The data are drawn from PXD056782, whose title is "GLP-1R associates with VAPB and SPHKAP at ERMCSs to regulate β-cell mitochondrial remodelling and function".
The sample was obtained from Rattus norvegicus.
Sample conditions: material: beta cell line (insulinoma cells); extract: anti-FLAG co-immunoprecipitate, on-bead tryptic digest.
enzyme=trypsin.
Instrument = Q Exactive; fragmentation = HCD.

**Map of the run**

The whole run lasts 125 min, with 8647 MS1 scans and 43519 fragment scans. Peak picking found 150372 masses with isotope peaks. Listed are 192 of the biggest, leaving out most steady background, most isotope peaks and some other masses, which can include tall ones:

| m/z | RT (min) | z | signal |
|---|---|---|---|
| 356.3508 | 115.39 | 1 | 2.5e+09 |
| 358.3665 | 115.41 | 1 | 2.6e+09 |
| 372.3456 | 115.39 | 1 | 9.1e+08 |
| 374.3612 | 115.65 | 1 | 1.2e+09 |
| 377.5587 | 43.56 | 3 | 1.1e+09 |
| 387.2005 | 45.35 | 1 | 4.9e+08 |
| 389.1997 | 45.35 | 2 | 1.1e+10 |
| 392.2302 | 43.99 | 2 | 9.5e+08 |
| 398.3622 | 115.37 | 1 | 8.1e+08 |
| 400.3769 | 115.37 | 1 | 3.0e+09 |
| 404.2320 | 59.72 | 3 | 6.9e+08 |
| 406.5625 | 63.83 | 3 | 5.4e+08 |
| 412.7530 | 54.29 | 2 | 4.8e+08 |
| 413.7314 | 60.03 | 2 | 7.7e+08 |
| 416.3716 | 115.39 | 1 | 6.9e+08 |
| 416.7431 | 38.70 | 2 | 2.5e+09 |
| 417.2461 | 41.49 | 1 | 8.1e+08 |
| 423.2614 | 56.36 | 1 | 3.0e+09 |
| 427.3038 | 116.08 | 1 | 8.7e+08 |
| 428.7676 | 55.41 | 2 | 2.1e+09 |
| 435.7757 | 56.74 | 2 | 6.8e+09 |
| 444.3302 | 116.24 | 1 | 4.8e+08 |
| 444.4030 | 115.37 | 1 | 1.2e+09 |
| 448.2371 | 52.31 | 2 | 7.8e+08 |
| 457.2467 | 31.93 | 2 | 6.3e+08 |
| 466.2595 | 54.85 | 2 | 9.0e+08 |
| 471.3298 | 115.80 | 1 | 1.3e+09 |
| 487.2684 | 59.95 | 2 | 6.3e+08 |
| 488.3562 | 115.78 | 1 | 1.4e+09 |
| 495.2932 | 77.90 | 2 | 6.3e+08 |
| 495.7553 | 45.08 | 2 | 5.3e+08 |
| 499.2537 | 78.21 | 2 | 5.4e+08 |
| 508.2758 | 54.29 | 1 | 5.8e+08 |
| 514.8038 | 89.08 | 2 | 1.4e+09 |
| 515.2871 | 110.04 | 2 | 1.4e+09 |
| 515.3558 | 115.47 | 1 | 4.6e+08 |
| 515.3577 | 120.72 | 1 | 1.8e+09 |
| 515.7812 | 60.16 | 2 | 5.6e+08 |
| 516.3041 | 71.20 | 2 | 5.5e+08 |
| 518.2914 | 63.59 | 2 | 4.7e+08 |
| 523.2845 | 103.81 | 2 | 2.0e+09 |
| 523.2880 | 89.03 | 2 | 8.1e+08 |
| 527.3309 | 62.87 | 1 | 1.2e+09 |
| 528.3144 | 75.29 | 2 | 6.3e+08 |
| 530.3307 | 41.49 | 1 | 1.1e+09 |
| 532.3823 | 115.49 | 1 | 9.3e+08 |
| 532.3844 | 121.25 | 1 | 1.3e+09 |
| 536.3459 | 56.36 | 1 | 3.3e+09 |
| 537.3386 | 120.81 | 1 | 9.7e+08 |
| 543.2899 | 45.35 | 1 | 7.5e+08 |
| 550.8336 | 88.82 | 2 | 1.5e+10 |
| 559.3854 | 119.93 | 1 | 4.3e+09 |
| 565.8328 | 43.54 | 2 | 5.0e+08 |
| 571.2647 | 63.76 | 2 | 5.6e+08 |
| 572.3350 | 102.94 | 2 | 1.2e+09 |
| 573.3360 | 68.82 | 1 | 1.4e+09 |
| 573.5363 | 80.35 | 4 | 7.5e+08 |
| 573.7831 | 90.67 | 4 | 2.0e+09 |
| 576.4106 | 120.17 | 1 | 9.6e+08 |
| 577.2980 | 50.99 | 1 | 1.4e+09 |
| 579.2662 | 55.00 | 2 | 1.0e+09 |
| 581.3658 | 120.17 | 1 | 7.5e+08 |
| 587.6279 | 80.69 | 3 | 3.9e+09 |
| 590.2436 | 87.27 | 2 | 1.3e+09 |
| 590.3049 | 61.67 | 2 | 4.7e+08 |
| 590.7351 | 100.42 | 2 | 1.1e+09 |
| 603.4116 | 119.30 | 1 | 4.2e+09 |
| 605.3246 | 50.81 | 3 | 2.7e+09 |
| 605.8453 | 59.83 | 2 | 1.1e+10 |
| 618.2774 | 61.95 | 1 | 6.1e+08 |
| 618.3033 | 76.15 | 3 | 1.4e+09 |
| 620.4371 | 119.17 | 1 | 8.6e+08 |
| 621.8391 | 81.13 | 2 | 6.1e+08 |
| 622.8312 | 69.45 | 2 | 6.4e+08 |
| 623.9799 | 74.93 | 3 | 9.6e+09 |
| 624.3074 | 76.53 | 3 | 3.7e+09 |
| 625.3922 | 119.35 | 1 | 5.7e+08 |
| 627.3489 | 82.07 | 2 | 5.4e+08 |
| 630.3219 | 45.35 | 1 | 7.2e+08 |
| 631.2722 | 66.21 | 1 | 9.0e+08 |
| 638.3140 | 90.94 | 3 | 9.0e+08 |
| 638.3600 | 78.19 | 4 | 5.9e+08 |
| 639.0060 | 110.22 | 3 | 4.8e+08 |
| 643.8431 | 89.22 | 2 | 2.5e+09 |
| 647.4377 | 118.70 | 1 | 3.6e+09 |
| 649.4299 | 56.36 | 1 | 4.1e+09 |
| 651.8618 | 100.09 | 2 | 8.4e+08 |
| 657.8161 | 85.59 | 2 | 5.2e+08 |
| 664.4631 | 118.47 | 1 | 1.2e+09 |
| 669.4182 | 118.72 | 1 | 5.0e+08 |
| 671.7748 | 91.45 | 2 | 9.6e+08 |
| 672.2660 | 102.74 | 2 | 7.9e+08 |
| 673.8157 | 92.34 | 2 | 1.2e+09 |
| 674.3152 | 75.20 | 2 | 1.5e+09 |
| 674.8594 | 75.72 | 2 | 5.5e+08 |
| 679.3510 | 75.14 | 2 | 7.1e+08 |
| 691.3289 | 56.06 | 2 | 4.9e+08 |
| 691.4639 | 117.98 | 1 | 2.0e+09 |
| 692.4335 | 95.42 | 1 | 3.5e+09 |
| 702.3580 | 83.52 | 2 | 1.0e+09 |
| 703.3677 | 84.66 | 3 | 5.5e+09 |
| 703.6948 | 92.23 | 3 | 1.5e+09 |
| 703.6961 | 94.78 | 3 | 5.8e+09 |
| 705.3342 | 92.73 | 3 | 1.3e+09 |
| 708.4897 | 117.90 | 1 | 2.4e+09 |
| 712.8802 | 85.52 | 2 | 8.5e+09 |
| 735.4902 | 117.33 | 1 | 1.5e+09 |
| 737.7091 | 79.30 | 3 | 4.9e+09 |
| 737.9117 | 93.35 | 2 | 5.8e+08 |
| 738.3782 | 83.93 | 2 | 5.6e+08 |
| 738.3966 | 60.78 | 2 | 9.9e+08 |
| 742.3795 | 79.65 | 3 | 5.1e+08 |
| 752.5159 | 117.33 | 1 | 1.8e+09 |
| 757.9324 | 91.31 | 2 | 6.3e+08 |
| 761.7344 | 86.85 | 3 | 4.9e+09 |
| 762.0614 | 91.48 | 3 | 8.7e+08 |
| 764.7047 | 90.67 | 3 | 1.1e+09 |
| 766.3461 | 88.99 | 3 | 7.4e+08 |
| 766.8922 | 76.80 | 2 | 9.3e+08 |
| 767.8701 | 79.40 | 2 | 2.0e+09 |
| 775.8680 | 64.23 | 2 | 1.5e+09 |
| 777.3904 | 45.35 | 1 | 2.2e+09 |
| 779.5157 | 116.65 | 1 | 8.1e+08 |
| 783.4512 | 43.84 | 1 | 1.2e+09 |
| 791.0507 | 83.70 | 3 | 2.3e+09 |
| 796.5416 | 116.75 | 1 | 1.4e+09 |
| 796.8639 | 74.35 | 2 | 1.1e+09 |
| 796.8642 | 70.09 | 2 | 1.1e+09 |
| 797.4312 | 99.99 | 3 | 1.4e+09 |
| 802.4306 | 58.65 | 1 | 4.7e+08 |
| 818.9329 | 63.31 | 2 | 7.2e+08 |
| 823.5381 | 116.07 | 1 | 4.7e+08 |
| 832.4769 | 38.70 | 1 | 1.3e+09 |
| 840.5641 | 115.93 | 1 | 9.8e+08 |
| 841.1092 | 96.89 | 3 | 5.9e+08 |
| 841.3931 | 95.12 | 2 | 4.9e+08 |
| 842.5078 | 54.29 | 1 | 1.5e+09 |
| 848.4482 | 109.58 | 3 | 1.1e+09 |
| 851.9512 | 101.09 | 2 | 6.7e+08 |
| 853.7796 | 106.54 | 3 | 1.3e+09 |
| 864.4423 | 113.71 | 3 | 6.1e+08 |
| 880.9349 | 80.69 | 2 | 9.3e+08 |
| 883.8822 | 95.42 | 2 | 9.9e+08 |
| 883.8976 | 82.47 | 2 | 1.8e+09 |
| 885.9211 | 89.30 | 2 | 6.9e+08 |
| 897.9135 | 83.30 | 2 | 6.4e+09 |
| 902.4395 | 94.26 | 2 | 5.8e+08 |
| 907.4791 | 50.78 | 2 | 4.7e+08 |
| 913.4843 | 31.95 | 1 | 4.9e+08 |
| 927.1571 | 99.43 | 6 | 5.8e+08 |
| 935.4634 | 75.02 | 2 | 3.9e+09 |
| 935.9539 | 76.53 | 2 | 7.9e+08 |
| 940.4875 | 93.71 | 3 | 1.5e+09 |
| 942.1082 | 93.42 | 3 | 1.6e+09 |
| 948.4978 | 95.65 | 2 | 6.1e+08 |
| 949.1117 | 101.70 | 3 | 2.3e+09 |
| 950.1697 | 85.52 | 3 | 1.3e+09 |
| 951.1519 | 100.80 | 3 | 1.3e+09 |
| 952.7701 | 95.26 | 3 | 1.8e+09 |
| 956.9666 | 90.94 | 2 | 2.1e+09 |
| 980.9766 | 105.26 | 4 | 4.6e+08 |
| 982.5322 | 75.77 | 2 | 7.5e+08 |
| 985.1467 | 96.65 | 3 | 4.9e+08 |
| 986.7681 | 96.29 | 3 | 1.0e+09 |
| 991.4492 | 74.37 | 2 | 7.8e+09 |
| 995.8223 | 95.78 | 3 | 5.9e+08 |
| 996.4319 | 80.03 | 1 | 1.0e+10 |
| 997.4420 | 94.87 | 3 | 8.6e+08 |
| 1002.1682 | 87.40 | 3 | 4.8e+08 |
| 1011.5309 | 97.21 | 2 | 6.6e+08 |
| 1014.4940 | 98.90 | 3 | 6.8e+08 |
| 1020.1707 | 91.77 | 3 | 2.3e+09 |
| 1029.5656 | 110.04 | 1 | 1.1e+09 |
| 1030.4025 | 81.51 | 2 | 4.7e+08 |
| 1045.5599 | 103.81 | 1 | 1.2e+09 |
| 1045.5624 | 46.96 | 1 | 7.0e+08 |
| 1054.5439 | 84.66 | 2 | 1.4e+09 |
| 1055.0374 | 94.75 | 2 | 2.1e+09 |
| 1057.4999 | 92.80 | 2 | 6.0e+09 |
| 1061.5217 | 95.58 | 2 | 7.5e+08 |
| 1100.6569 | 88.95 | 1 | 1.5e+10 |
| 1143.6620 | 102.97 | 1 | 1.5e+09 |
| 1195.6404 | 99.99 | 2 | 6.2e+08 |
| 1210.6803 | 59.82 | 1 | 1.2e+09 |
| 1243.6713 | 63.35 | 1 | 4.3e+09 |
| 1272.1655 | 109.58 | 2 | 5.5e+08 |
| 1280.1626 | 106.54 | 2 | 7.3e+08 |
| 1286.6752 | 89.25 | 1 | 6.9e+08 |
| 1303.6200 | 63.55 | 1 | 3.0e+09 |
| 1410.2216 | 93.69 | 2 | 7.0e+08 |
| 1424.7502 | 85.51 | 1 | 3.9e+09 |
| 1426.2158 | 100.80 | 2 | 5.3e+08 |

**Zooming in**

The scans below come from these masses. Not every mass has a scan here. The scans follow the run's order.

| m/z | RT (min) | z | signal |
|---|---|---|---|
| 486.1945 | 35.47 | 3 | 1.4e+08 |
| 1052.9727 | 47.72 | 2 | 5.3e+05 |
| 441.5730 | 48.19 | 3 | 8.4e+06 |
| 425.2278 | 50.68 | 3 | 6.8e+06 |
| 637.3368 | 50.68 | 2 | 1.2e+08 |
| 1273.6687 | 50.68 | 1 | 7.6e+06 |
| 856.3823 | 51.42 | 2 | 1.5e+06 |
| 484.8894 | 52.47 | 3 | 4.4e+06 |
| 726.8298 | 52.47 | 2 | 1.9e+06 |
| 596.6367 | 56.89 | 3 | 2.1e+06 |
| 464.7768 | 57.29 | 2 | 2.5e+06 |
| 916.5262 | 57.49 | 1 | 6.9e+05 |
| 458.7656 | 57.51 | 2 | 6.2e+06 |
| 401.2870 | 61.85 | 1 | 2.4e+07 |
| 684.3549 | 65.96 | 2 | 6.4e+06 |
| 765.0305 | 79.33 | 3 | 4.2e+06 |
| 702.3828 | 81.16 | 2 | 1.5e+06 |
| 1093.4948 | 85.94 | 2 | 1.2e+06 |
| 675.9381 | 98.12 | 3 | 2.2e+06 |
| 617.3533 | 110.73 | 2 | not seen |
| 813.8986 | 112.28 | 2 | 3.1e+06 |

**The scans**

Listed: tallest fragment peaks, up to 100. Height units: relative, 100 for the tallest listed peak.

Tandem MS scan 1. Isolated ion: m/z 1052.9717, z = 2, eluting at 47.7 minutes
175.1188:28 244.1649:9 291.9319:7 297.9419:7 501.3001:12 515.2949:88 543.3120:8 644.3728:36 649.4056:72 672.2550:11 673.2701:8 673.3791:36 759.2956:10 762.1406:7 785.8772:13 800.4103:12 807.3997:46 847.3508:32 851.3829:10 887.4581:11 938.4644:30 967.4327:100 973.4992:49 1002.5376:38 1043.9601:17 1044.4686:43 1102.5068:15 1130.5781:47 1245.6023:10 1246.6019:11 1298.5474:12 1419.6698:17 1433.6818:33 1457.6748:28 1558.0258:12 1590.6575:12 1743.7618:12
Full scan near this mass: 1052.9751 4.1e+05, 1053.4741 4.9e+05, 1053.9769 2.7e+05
Fragment assignments: 175.1188: y1, 515.2949: y5, 672.2550: b7, 759.2956: b8, 785.8772: y16^2, 887.4581: y9, 1043.9601: parent-H2O^2, 1044.4686: parent-NH3^2, 1130.5781: y12, 1245.6023: y13, 1246.6019: y13 M+1, 1433.6818: y15, 1590.6575: b17
Proposed peptide: SSSGSEHSTDGSVSLGDGPVSR, probability 90%

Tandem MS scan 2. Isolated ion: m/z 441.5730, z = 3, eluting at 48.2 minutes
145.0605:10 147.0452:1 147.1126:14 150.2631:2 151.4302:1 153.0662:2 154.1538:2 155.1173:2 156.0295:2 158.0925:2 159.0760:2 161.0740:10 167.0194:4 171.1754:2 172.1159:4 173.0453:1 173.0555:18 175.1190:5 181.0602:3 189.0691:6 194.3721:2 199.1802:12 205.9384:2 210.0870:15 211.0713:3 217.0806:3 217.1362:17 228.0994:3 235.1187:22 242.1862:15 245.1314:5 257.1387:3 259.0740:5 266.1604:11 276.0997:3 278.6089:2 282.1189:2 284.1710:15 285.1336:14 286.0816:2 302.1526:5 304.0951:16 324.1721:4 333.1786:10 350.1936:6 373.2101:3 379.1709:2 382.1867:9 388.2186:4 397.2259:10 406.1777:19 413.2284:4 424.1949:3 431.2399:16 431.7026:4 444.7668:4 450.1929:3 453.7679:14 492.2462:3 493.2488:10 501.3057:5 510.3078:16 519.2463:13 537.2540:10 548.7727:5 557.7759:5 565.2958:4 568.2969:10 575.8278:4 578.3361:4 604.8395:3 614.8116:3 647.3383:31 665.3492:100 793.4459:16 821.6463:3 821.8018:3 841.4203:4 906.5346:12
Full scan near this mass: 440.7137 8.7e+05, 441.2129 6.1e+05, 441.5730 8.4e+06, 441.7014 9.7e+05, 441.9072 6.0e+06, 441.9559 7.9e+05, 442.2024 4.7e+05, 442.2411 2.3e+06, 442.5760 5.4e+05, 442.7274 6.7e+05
Fragment assignments: 145.0605: b2, 147.1126: y1, 324.1721: y6-H2O^2, 333.1786: y6^2, 388.2186: y7-H2O^2, 397.2259: y7^2, 444.7668: y8-H2O^2, 453.7679: y8^2, 578.3361: y5, 647.3383: y6-H2O, 665.3492: y6, 793.4459: y7, 906.5346: y8
Proposed peptide: SGGSQLKSFGQVK, probability 95%

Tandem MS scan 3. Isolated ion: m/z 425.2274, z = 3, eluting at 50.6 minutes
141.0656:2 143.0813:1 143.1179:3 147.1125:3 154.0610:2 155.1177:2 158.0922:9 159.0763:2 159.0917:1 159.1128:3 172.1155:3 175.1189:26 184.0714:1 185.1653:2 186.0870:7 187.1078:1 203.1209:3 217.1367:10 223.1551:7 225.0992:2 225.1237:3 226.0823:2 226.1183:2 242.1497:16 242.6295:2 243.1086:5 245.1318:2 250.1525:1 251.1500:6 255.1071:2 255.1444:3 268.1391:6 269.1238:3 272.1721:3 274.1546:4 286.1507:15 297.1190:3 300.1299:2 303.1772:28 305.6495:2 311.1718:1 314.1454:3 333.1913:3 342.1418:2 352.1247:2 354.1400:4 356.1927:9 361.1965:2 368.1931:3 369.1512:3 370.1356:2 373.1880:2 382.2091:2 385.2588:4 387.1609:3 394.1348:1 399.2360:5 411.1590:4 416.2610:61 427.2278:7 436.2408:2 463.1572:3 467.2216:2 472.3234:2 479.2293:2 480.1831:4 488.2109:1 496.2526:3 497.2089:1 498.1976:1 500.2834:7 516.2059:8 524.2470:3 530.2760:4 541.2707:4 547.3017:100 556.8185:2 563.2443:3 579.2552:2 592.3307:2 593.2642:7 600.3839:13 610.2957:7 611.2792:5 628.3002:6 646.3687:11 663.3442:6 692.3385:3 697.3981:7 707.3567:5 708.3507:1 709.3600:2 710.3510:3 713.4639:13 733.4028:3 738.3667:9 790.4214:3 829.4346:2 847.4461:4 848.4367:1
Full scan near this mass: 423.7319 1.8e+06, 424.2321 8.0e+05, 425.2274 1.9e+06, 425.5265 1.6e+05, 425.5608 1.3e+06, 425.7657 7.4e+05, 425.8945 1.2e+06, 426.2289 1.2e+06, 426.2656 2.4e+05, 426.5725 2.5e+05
Fragment assignments: 158.0922: y1-NH3, 159.1128: int SV-CO, 175.1189: y1, 186.0870: int NA, 187.1078: int SV, 217.1367: int MI-CO, 225.1237: b2-NH3, 242.1497: b2, 243.1086: int QN, 245.1318: int MI, 274.1546: y4^2, 286.1507: y2-NH3, 300.1299: int NAGG, 303.1772: y2, 314.1454: int QNA, 356.1927: b3, 373.1880: int MIQ, 399.2360: y3-NH3, 416.2610: y3, 427.2278: b4, 467.2216: b5-NH3, 524.2470: b6-NH3, 530.2760: y4-NH3, 541.2707: b6, 547.3017: y4, 610.2957: b7-H2O, 611.2792: b7-NH3, 628.3002: b7, 646.3687: y5, 709.3600: b8-H2O, 710.3510: b8-NH3, 733.4028: y6, 790.4214: y7, 829.4346: y8-H2O, 847.4461: y8
Proposed peptide: IQNAGGSVMIQR, probability 99%

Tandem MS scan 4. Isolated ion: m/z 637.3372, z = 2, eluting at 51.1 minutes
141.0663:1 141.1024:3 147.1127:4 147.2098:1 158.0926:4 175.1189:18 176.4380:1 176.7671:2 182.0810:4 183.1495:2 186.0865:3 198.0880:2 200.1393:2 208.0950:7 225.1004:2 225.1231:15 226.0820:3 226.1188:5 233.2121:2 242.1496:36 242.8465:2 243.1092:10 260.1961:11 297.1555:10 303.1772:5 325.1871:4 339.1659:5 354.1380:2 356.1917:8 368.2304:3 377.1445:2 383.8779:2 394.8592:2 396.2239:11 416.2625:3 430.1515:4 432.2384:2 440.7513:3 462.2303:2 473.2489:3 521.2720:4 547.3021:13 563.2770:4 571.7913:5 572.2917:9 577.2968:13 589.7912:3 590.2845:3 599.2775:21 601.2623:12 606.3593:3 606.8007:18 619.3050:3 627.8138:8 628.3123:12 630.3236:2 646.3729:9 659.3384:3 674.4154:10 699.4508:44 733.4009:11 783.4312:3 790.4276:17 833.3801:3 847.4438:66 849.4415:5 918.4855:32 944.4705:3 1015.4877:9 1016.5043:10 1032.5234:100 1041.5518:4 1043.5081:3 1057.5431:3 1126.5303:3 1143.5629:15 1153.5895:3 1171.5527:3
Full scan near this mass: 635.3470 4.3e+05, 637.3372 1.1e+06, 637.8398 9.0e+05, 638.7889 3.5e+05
Same neutral mass as scan 3, in a different charge state and at about the same time. Shared peaks include that scan's y1, y2, y3, y4, y5, y6, y7 and y8.
Fragment assignments: 158.0926: y1-NH3, 175.1189: y1, 186.0865: int NA, 225.1231: b2-NH3, 242.1496: b2, 243.1092: int QN, 303.1772: y2, 339.1659: b3-NH3, 356.1917: b3, 416.2625: y3, 547.3021: y4, 571.7913: y11-H2O^2, 628.3123: b7, 646.3729: y5, 733.4009: y6, 790.4276: y7, 847.4438: y8, 918.4855: y9, 1015.4877: y10-NH3, 1032.5234: y10, 1143.5629: y11-NH3
Proposed peptide: IQNAGGSVMIQR, probability 99%

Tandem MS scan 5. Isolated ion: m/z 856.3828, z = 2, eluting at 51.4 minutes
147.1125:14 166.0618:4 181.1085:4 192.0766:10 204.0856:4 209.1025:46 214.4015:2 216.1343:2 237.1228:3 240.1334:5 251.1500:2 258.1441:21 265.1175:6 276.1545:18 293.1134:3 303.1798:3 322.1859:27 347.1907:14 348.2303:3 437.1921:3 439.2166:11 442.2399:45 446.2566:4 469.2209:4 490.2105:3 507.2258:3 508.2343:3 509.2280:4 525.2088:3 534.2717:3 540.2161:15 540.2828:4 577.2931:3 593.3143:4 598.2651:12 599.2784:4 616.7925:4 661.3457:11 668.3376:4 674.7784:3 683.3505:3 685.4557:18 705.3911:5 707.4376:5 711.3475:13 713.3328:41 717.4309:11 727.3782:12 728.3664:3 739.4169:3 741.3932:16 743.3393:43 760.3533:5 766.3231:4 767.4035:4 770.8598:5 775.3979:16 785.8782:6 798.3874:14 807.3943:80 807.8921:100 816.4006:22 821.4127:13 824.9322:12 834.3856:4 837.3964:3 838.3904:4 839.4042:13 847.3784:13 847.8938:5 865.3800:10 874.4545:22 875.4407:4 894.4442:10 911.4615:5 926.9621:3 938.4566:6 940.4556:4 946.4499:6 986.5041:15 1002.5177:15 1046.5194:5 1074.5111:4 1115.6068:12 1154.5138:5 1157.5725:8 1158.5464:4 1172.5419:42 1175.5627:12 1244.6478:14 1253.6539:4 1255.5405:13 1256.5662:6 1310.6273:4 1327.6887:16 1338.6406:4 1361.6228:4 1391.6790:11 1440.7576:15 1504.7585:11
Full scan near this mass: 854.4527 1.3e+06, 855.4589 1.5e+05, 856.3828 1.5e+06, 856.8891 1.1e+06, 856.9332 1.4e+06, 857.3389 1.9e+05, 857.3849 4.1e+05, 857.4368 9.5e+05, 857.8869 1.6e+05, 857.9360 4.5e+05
Fragment assignments: 147.1125: y1, 258.1441: y2-H2O, 276.1545: y2, 439.2166: y3, 442.2399: b4-H3PO4, 540.2161: b4, 668.3376: b6-H3PO4, 760.3533: y6, 767.4035: b7-H3PO4, 807.3943: parent-H3PO4^2, 807.8921: parent-H3PO4^2 M+1, 847.3784: y7, 865.3800: b7, 911.4615: b9-H3PO4, 946.4499: y8, 1074.5111: b10-H3PO4, 1172.5419: y10, 1175.5627: b11-H3PO4, 1255.5405: b11-H2O, 1338.6406: b12-H3PO4
Proposed peptide: TTRT(ph)PEVSGYTYEK, probability 70% / T(ph)TRTPEVSGYTYEK, probability 15% / TT(ph)RTPEVSGYTYEK, probability 10%
The doubt is over which residue is modified.

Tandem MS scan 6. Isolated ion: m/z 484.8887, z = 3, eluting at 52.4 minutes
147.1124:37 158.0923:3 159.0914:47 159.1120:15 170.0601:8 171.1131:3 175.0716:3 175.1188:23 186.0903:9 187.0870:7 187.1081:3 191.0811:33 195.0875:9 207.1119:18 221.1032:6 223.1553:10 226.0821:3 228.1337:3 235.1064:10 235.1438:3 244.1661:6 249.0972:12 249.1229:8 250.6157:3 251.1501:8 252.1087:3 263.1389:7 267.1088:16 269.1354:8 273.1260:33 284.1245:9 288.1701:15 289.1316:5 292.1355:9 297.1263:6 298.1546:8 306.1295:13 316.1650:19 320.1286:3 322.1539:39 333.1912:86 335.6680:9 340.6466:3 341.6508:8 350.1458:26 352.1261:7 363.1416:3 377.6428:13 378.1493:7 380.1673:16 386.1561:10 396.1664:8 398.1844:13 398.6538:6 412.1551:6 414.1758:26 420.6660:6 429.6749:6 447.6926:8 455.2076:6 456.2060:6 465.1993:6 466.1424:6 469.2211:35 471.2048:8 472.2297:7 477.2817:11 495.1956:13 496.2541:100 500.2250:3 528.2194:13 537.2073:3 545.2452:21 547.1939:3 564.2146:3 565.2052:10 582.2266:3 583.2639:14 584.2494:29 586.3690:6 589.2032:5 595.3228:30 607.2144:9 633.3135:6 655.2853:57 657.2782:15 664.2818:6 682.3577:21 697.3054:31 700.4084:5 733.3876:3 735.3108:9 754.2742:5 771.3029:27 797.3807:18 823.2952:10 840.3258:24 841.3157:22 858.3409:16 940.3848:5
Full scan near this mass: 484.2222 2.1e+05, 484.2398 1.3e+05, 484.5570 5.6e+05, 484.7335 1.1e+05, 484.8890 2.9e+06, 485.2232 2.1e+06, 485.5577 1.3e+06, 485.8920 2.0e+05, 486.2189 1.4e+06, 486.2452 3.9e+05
Fragment assignments: 147.1124: y1, 159.0914: immonium W, 159.1120: int SV-CO, 187.1081: int SV, 195.0875: int HG, 235.1438: int VY-CO, 249.0972: int EH-H2O, 249.1229: a2, 252.1087: int HGG, 263.1389: int VY, 267.1088: int EH, 316.1650: y2-NH3, 320.1286: b6-NH3^2, 333.1912: y2, 377.6428: b7-NH3^2, 380.1673: int HGGQ, 386.1561: b7^2, 396.1664: b3-H2O, 414.1758: b3, 420.6660: b8-H2O^2, 429.6749: b8^2, 465.1993: int DSVY, 496.2541: y3, 500.2250: a5, 528.2194: b5, 595.3228: y4, 682.3577: y5, 754.2742: b7-NH3, 771.3029: b7, 797.3807: y6, 840.3258: b8-H2O, 841.3157: b8-NH3, 858.3409: b8, 940.3848: b9-NH3
Proposed peptide: FEHGGQDSVYWK, probability 99%

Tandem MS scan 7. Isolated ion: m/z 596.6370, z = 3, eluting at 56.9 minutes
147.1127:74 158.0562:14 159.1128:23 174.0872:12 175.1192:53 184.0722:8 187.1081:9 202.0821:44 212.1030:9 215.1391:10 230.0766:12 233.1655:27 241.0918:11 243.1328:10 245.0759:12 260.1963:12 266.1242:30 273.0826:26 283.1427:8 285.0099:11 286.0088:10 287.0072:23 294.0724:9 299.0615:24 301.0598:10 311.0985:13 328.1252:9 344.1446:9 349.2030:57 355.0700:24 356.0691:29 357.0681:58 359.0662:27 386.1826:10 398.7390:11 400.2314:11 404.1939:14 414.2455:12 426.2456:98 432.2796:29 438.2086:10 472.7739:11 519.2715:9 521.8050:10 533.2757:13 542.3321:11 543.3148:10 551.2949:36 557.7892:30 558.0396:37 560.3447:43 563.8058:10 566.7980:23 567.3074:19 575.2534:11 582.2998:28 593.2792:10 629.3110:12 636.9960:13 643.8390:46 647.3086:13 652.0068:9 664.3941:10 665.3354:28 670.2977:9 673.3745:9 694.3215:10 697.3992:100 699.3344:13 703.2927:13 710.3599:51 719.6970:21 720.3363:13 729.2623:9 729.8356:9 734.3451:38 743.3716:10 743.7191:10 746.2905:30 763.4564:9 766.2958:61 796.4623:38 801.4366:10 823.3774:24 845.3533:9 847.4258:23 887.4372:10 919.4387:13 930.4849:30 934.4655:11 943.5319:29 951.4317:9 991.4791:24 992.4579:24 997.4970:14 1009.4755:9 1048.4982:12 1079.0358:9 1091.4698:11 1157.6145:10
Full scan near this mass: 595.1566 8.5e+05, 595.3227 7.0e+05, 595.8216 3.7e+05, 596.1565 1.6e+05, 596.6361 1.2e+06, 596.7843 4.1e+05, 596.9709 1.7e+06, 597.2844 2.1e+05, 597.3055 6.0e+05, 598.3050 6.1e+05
Fragment assignments: 147.1127: y1, 158.0562: b1, 260.1963: y2, 273.0826: b2, 344.1446: int EDV, 349.2030: y6^2, 398.7390: y7^2, 432.2796: y4, 438.2086: int HQTA, 521.8050: y9^2, 542.3321: y5-H2O, 543.3148: y5-NH3, 560.3447: y5, 643.8390: y11^2, 670.2977: b11-NH3^2, 697.3992: y6, 720.3363: b12-H2O^2, 729.2623: b6-NH3, 746.2905: b6, 796.4623: y7, 845.3533: b7, 943.5319: y8, 1157.6145: y10
Proposed peptide: (carb)-NDTKEDVFVHQTAIK, probability 90%

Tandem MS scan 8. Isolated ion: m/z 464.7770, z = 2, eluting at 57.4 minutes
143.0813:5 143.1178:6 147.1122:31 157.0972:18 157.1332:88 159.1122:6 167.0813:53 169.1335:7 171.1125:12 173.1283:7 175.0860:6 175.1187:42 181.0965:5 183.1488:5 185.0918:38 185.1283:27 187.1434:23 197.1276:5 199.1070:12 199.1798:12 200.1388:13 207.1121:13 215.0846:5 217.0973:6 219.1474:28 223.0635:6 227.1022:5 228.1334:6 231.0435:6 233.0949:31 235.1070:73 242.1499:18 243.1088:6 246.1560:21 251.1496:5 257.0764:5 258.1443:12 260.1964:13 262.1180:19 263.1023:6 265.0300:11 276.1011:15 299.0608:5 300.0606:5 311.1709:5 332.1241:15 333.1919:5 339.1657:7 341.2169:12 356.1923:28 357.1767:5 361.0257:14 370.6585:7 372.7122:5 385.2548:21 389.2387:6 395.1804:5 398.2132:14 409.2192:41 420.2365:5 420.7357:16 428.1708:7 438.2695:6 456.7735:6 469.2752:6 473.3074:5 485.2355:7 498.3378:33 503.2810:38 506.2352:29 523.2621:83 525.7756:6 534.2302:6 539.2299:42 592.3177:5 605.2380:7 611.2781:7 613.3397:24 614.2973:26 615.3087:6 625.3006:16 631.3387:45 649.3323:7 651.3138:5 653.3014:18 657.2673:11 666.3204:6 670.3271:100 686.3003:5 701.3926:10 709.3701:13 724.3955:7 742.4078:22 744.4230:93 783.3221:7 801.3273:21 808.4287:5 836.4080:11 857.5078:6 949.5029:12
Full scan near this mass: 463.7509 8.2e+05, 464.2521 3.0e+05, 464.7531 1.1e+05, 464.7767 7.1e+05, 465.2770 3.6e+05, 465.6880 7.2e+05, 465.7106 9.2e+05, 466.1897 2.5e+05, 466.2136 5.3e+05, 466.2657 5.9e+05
Fragment assignments: 147.1122: y1, 157.1332: a2, 185.1283: b2, 258.1443: y2-H2O, 339.1657: int NLE-H2O, 356.1923: int IQN, 357.1767: int NLE, 372.7122: y6^2, 389.2387: y3, 469.2752: int LIQN, 485.2355: int QNLE, 503.2810: y4, 631.3387: y5, 744.4230: y6, 857.5078: y7
Proposed peptide: ALIQNLEK, probability 99%

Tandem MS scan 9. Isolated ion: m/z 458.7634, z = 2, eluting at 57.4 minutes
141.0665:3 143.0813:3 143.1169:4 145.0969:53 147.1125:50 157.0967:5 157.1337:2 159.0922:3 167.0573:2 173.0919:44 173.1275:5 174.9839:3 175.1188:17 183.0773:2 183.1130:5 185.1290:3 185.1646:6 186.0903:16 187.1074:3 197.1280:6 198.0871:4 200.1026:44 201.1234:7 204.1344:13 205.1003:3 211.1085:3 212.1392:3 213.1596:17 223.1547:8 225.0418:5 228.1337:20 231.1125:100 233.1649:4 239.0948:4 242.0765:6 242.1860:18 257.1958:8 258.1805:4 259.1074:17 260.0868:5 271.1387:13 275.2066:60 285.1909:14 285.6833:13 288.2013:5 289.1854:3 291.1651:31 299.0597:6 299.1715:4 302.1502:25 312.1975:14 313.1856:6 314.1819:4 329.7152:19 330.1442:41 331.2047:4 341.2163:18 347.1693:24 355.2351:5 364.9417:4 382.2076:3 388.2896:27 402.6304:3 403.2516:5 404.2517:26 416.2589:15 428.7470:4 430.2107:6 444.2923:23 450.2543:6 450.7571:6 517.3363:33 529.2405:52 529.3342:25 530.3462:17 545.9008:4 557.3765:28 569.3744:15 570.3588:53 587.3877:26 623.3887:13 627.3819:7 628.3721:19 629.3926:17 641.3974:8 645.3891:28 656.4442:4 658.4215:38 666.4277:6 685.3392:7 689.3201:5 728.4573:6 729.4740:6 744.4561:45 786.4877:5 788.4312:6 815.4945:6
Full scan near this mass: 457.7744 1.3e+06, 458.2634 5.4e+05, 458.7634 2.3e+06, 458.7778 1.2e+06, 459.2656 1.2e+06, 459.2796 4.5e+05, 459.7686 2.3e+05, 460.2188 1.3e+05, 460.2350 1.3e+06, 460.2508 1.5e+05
Fragment assignments: 147.1125: y1, 231.1125: a2, 242.0765: b2-NH3, 257.1958: y2-H2O, 258.1805: y2-NH3, 259.1074: b2, 271.1387: int AQA, 275.2066: y2, 285.6833: y5-NH3^2, 302.1502: a3, 313.1856: int QAL, 329.7152: y6^2, 330.1442: b3, 347.1693: int FAQ, 388.2896: y3, 403.2516: y7^2, 450.2543: parent-NH3^2, 450.7571: parent-NH3^2 M+1, 529.2405: b5, 570.3588: y5-NH3, 587.3877: y5, 641.3974: y6-NH3, 658.4215: y6
Proposed peptide: (pyro)-QFAQALKK, probability 90%

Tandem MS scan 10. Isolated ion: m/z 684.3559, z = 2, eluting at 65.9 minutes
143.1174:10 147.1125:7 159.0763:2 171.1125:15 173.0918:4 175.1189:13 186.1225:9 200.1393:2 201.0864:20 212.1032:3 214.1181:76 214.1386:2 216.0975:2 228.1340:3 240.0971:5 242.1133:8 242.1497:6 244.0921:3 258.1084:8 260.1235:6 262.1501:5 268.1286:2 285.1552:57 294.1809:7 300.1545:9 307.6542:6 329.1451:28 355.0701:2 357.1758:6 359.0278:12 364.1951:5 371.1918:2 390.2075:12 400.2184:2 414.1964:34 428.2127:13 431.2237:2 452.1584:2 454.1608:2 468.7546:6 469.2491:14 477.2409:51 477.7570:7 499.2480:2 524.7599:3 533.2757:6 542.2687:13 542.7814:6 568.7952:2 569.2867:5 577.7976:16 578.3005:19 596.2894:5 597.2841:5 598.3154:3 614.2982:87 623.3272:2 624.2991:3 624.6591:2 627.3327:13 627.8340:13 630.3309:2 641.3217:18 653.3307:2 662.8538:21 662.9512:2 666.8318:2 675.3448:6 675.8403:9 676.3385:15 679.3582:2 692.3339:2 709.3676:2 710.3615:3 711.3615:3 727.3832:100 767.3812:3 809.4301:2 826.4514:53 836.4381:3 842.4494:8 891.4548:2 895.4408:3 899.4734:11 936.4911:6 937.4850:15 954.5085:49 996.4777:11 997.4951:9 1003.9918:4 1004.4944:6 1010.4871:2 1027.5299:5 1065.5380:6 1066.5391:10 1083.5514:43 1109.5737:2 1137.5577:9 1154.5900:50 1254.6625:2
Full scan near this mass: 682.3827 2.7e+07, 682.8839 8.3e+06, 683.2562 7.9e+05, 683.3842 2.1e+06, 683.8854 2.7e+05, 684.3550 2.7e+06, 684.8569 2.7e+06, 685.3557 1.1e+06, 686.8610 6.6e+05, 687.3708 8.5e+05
Fragment assignments: 143.1174: int VA-CO, 171.1125: int VA, 173.0918: int AE-CO, 175.1189: y1, 186.1225: a2, 200.1393: int QV-CO, 201.0864: int AE, 214.1181: b2, 216.0975: int SQ, 228.1340: int QV, 240.0971: int EQ-H2O, 258.1084: int EQ, 262.1501: y2, 285.1552: b3, 300.1545: int VAE, 329.1451: int AEQ, 357.1758: int EQV, 364.1951: y6^2, 390.2075: y3, 414.1964: b4, 428.2127: int VAEQ, 468.7546: y8-H2O^2, 469.2491: y8-NH3^2, 477.2409: y4, 477.7570: y8^2, 533.2757: y9-H2O^2, 568.7952: y10-H2O^2, 569.2867: y10-NH3^2, 577.7976: y10^2, 578.3005: y10^2 M+1, 596.2894: y5-H2O, 614.2982: y5, 624.2991: b6-NH3, 627.3327: y11^2, 627.8340: y11^2 M+1, 641.3217: b6, 675.3448: parent-H2O^2, 675.8403: parent-NH3^2, 676.3385: parent-NH3^2 M+1, 709.3676: y6-H2O, 710.3615: y6-NH3, 727.3832: y6, 809.4301: y7-NH3, 826.4514: y7, 936.4911: y8-H2O, 937.4850: y8-NH3, 954.5085: y8, 1065.5380: y9-H2O, 1083.5514: y9, 1137.5577: y10-NH3, 1154.5900: y10
Proposed peptide: (carb)-AVAEQVLHSQSR, probability 90%

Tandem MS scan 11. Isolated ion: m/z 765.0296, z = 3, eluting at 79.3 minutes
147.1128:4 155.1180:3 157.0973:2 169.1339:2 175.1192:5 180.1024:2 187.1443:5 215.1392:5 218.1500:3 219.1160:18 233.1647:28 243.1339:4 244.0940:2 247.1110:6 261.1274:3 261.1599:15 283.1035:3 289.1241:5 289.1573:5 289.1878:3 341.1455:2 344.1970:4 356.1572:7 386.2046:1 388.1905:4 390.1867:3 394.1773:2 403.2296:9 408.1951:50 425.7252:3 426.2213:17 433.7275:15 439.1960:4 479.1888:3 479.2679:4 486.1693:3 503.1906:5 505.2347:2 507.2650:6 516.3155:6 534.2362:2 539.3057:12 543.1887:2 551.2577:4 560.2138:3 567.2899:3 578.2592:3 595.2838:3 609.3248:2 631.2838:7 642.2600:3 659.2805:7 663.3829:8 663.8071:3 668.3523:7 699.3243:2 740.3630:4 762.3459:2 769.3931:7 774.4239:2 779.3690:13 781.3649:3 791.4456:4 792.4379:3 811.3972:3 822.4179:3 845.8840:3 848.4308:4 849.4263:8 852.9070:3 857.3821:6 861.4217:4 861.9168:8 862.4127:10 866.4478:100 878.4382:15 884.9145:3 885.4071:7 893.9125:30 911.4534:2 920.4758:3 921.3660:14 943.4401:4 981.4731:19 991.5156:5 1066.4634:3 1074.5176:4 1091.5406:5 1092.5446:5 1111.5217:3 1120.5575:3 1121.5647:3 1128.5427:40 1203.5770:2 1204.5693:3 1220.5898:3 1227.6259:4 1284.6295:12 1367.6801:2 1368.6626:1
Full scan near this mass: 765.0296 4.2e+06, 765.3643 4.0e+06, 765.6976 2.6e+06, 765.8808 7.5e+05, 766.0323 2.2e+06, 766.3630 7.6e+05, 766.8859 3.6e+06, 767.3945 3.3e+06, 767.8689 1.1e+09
Fragment assignments: 157.0973: int GV, 175.1192: y1, 215.1392: int EI-CO, 219.1160: int M(ox)V-CO, 233.1647: a2, 243.1339: int EI, 247.1110: int M(ox)V, 261.1274: int IM(ox), 261.1599: b2, 344.1970: b3-CH4SO, 356.1572: int PSGN, 390.1867: b3-H2O, 408.1951: b3, 426.2213: y3, 433.7275: y7^2, 479.2679: a4, 503.1906: int PSGNM(ox), 507.2650: b4, 539.3057: y4, 560.2138: int PSGNM(ox)G, 668.3523: y5, 769.3931: y6, 848.4308: y7-H2O, 849.4263: y7-NH3, 861.9168: y16-CH4SO^2, 862.4127: b8, 866.4478: y7, 884.9145: y16-H2O^2, 885.4071: y16-NH3^2, 893.9125: y16^2, 911.4534: y17-CH4SO^2, 943.4401: y17^2, 981.4731: y8, 1066.4634: b10, 1111.5217: y9-NH3, 1128.5427: y9, 1284.6295: y11
Proposed peptide: FIM(ox)VPSGNM(ox)GVFDPTEIHNR, probability 99%

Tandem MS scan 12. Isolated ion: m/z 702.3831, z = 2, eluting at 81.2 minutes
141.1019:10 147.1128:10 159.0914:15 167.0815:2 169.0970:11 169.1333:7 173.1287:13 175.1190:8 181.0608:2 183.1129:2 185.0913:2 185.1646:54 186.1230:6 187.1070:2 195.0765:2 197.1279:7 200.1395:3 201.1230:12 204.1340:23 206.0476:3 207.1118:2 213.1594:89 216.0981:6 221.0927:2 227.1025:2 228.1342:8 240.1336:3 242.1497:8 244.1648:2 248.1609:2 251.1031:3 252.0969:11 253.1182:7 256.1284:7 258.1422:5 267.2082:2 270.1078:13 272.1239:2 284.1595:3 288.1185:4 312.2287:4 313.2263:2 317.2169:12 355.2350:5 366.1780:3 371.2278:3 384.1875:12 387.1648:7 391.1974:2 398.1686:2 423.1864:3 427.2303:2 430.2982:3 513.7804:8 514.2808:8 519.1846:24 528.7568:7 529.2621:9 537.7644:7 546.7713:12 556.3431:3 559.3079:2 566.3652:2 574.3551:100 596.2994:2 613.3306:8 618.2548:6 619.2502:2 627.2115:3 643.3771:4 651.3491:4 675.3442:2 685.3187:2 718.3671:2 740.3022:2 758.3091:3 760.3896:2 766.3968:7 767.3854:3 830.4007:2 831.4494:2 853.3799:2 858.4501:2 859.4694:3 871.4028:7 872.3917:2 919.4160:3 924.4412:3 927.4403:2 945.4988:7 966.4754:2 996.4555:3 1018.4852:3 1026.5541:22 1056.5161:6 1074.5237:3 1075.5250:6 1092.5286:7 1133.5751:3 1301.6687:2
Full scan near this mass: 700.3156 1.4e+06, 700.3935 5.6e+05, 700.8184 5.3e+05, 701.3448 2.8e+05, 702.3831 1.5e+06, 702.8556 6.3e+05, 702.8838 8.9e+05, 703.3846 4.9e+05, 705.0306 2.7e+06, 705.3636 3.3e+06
Fragment assignments: 141.1019: int PA-CO, 147.1128: y1, 169.0970: int PA, 169.1333: int VP-CO, 173.1287: int SL-CO, 183.1129: int SL-H2O, 185.1646: a2, 186.1230: y2-H2O, 187.1070: y2-NH3, 197.1279: int VP, 201.1230: int SL, 204.1340: y2, 213.1594: b2, 216.0981: int SQ, 240.1336: int GSL-H2O, 256.1284: int PAS, 258.1422: int GSL, 312.2287: b3, 317.2169: y3, 371.2278: int GSLI, 384.1875: int PASQ, 430.2982: y4, 519.1846: int PASQC(diox), 537.7644: y11-H2O^2, 546.7713: y11^2, 556.3431: y6-H2O, 574.3551: y6, 596.2994: y12^2, 830.4007: b8, 924.4412: y9, 1074.5237: y11-H2O, 1075.5250: y11-NH3, 1092.5286: y11
Proposed peptide: LVVPASQC(diox)GSLIGK, probability 85%

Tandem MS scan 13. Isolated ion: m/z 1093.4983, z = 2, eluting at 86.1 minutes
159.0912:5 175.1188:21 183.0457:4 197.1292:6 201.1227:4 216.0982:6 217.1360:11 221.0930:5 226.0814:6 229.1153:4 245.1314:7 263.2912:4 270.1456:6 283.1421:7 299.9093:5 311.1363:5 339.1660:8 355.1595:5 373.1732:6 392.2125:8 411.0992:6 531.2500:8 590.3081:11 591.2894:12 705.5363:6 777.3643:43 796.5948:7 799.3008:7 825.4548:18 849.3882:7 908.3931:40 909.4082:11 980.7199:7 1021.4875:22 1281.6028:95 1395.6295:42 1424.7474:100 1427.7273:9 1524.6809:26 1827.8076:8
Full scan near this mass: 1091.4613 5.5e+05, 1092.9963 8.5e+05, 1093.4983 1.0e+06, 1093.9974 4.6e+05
Fragment assignments: 159.0912: immonium W, 175.1188: y1, 216.0982: int NT, 217.1360: a2, 245.1314: b2, 591.2894: y5, 777.3643: y6, 908.3931: y7, 1021.4875: y8, 1281.6028: y10, 1395.6295: y11, 1524.6809: y12
Proposed peptide: MLNSNTENPYLMWNNSTR isolated at M+1, probability 95%

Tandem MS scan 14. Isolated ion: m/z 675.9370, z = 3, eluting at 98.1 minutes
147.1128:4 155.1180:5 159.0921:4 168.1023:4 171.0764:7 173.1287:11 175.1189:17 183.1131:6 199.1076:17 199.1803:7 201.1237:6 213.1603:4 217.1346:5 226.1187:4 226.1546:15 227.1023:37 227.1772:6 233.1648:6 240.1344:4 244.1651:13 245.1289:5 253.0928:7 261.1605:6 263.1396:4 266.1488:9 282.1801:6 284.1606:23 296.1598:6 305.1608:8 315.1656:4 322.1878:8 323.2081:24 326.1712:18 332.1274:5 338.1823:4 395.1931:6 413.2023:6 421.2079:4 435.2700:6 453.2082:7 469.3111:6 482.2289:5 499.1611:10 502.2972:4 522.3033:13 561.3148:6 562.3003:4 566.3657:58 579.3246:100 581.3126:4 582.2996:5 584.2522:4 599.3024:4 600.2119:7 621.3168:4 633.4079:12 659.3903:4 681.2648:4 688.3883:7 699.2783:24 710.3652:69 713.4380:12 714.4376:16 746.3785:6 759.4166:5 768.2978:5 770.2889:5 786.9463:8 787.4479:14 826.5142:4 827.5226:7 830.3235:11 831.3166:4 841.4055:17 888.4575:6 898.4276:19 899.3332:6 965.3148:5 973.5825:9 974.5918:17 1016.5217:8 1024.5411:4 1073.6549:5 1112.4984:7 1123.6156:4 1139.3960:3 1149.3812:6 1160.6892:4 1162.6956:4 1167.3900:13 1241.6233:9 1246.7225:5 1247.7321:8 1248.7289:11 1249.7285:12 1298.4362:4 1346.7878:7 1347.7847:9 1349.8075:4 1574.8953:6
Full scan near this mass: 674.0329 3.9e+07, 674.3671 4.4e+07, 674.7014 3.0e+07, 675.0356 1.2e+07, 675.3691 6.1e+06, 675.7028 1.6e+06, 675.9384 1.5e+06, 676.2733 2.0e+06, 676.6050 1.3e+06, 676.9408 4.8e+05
Fragment assignments: 173.1287: a2, 175.1189: y1, 183.1131: b2-H2O, 201.1237: b2, 305.1608: y2-NH3, 322.1878: y2, 338.1823: b3, 421.2079: y7^2, 435.2700: y3, 453.2082: b4, 522.3033: y4, 561.3148: y5-H2O, 562.3003: y5-NH3, 579.3246: y5, 710.3652: y6, 841.4055: y7, 898.4276: y8, 965.3148: b8, 1167.3900: b10-H2O, 1298.4362: b11-H2O
Proposed peptide: VTHDM(ox)DM(ox)CYGMMGSLFR, probability 99%

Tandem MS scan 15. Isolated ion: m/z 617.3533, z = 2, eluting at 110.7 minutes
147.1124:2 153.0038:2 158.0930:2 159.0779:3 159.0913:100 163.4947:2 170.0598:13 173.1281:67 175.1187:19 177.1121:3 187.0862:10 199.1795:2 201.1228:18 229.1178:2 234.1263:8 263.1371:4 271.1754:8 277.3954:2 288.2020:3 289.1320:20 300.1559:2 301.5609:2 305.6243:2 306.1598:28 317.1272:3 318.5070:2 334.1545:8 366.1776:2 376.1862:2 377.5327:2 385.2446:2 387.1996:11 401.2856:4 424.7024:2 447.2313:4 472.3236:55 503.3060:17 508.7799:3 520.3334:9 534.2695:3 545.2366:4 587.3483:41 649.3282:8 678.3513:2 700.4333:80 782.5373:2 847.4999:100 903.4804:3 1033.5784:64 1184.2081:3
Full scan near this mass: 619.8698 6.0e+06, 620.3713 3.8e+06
Fragment assignments: 158.0930: y1-NH3, 159.0913: immonium W, 173.1281: a2, 175.1187: y1, 201.1228: b2, 229.1178: int LD, 271.1754: y2-NH3, 288.2020: y2, 300.1559: int LDA, 306.1598: int WF-CO, 334.1545: int WF, 376.1862: int FLD, 387.1996: b3, 401.2856: y3, 472.3236: y4, 508.7799: y8-NH3^2, 534.2695: b4, 587.3483: y5, 700.4333: y6, 847.4999: y7, 1033.5784: y8
Proposed peptide: SIWFLDALLR, probability 99%

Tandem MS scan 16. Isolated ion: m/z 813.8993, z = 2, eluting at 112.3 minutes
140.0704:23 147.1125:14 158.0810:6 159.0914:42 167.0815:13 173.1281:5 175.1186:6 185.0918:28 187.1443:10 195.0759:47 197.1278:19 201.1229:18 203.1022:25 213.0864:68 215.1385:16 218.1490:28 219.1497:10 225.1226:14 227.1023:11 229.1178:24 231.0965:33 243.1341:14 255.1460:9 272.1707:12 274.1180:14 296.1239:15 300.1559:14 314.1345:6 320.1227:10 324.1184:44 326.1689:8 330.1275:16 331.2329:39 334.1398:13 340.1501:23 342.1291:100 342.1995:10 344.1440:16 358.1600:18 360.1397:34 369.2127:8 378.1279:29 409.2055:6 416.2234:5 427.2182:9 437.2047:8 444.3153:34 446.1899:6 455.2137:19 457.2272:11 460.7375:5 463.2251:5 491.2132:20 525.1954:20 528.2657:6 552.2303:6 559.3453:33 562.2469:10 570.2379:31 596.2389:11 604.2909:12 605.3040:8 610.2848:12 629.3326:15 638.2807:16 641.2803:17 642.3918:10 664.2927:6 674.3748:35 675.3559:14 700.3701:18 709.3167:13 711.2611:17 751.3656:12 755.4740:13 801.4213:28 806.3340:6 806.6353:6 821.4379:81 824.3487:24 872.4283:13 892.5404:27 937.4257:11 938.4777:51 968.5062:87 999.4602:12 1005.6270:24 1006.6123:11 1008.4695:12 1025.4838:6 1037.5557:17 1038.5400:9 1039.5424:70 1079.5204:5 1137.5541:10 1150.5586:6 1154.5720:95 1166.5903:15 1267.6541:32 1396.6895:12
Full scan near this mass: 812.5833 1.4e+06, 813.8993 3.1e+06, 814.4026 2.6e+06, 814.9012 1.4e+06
Fragment assignments: 147.1125: y1, 201.1229: y2-NH3, 203.1022: a2, 213.0864: b2-H2O, 215.1385: int EL-CO, 218.1490: y2, 219.1497: y2 M+1, 225.1226: int EL-H2O, 229.1178: int LD, 231.0965: b2, 243.1341: int EL, 300.1559: int LDA, 331.2329: y3, 334.1398: int DAF, 340.1501: int ELD-H2O, 342.1291: b3-H2O, 342.1995: int DLL, 344.1440: int DDL, 358.1600: int ELD, 360.1397: b3, 378.1279: int FDD, 444.3153: y4, 455.2137: b4-H2O, 457.2272: int DDLL, 491.2132: int FDDL, 525.1954: int FFDD, 559.3453: y5, 570.2379: b5-H2O, 641.2803: b6-H2O, 674.3748: y6, 821.4379: y7, 968.5062: y8, 1039.5424: y9, 1137.5541: y10-NH3, 1154.5720: y10, 1267.6541: y11, 1396.6895: y12
Proposed peptide: ETELDAFFDDLLAK, probability 99%

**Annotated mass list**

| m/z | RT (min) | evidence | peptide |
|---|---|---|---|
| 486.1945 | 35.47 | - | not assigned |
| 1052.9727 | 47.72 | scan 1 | SSSGSEHSTDGSVSLGDGPVSR |
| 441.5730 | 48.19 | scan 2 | SGGSQLKSFGQVK |
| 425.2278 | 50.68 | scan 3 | IQNAGGSVMIQR |
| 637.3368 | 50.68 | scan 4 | IQNAGGSVMIQR |
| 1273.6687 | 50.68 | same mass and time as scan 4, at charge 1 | IQNAGGSVMIQR |
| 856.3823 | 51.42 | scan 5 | TTRT(ph)PEVSGYTYEK (site uncertain) |
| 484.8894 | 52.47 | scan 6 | FEHGGQDSVYWK |
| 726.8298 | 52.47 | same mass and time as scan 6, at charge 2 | FEHGGQDSVYWK |
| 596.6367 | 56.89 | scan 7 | (carb)-NDTKEDVFVHQTAIK |
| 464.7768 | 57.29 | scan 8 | ALIQNLEK |
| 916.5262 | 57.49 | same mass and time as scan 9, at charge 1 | (pyro)-QFAQALKK |
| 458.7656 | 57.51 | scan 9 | (pyro)-QFAQALKK |
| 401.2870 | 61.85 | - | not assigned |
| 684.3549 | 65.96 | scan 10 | (carb)-AVAEQVLHSQSR |
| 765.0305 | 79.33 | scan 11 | FIM(ox)VPSGNM(ox)GVFDPTEIHNR |
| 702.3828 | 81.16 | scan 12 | LVVPASQC(diox)GSLIGK |
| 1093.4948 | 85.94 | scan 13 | MLNSNTENPYLMWNNSTR isolated at M+1 |
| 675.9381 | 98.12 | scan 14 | VTHDM(ox)DM(ox)CYGMMGSLFR |
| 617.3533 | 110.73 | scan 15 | SIWFLDALLR |
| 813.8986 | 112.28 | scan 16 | ETELDAFFDDLLAK |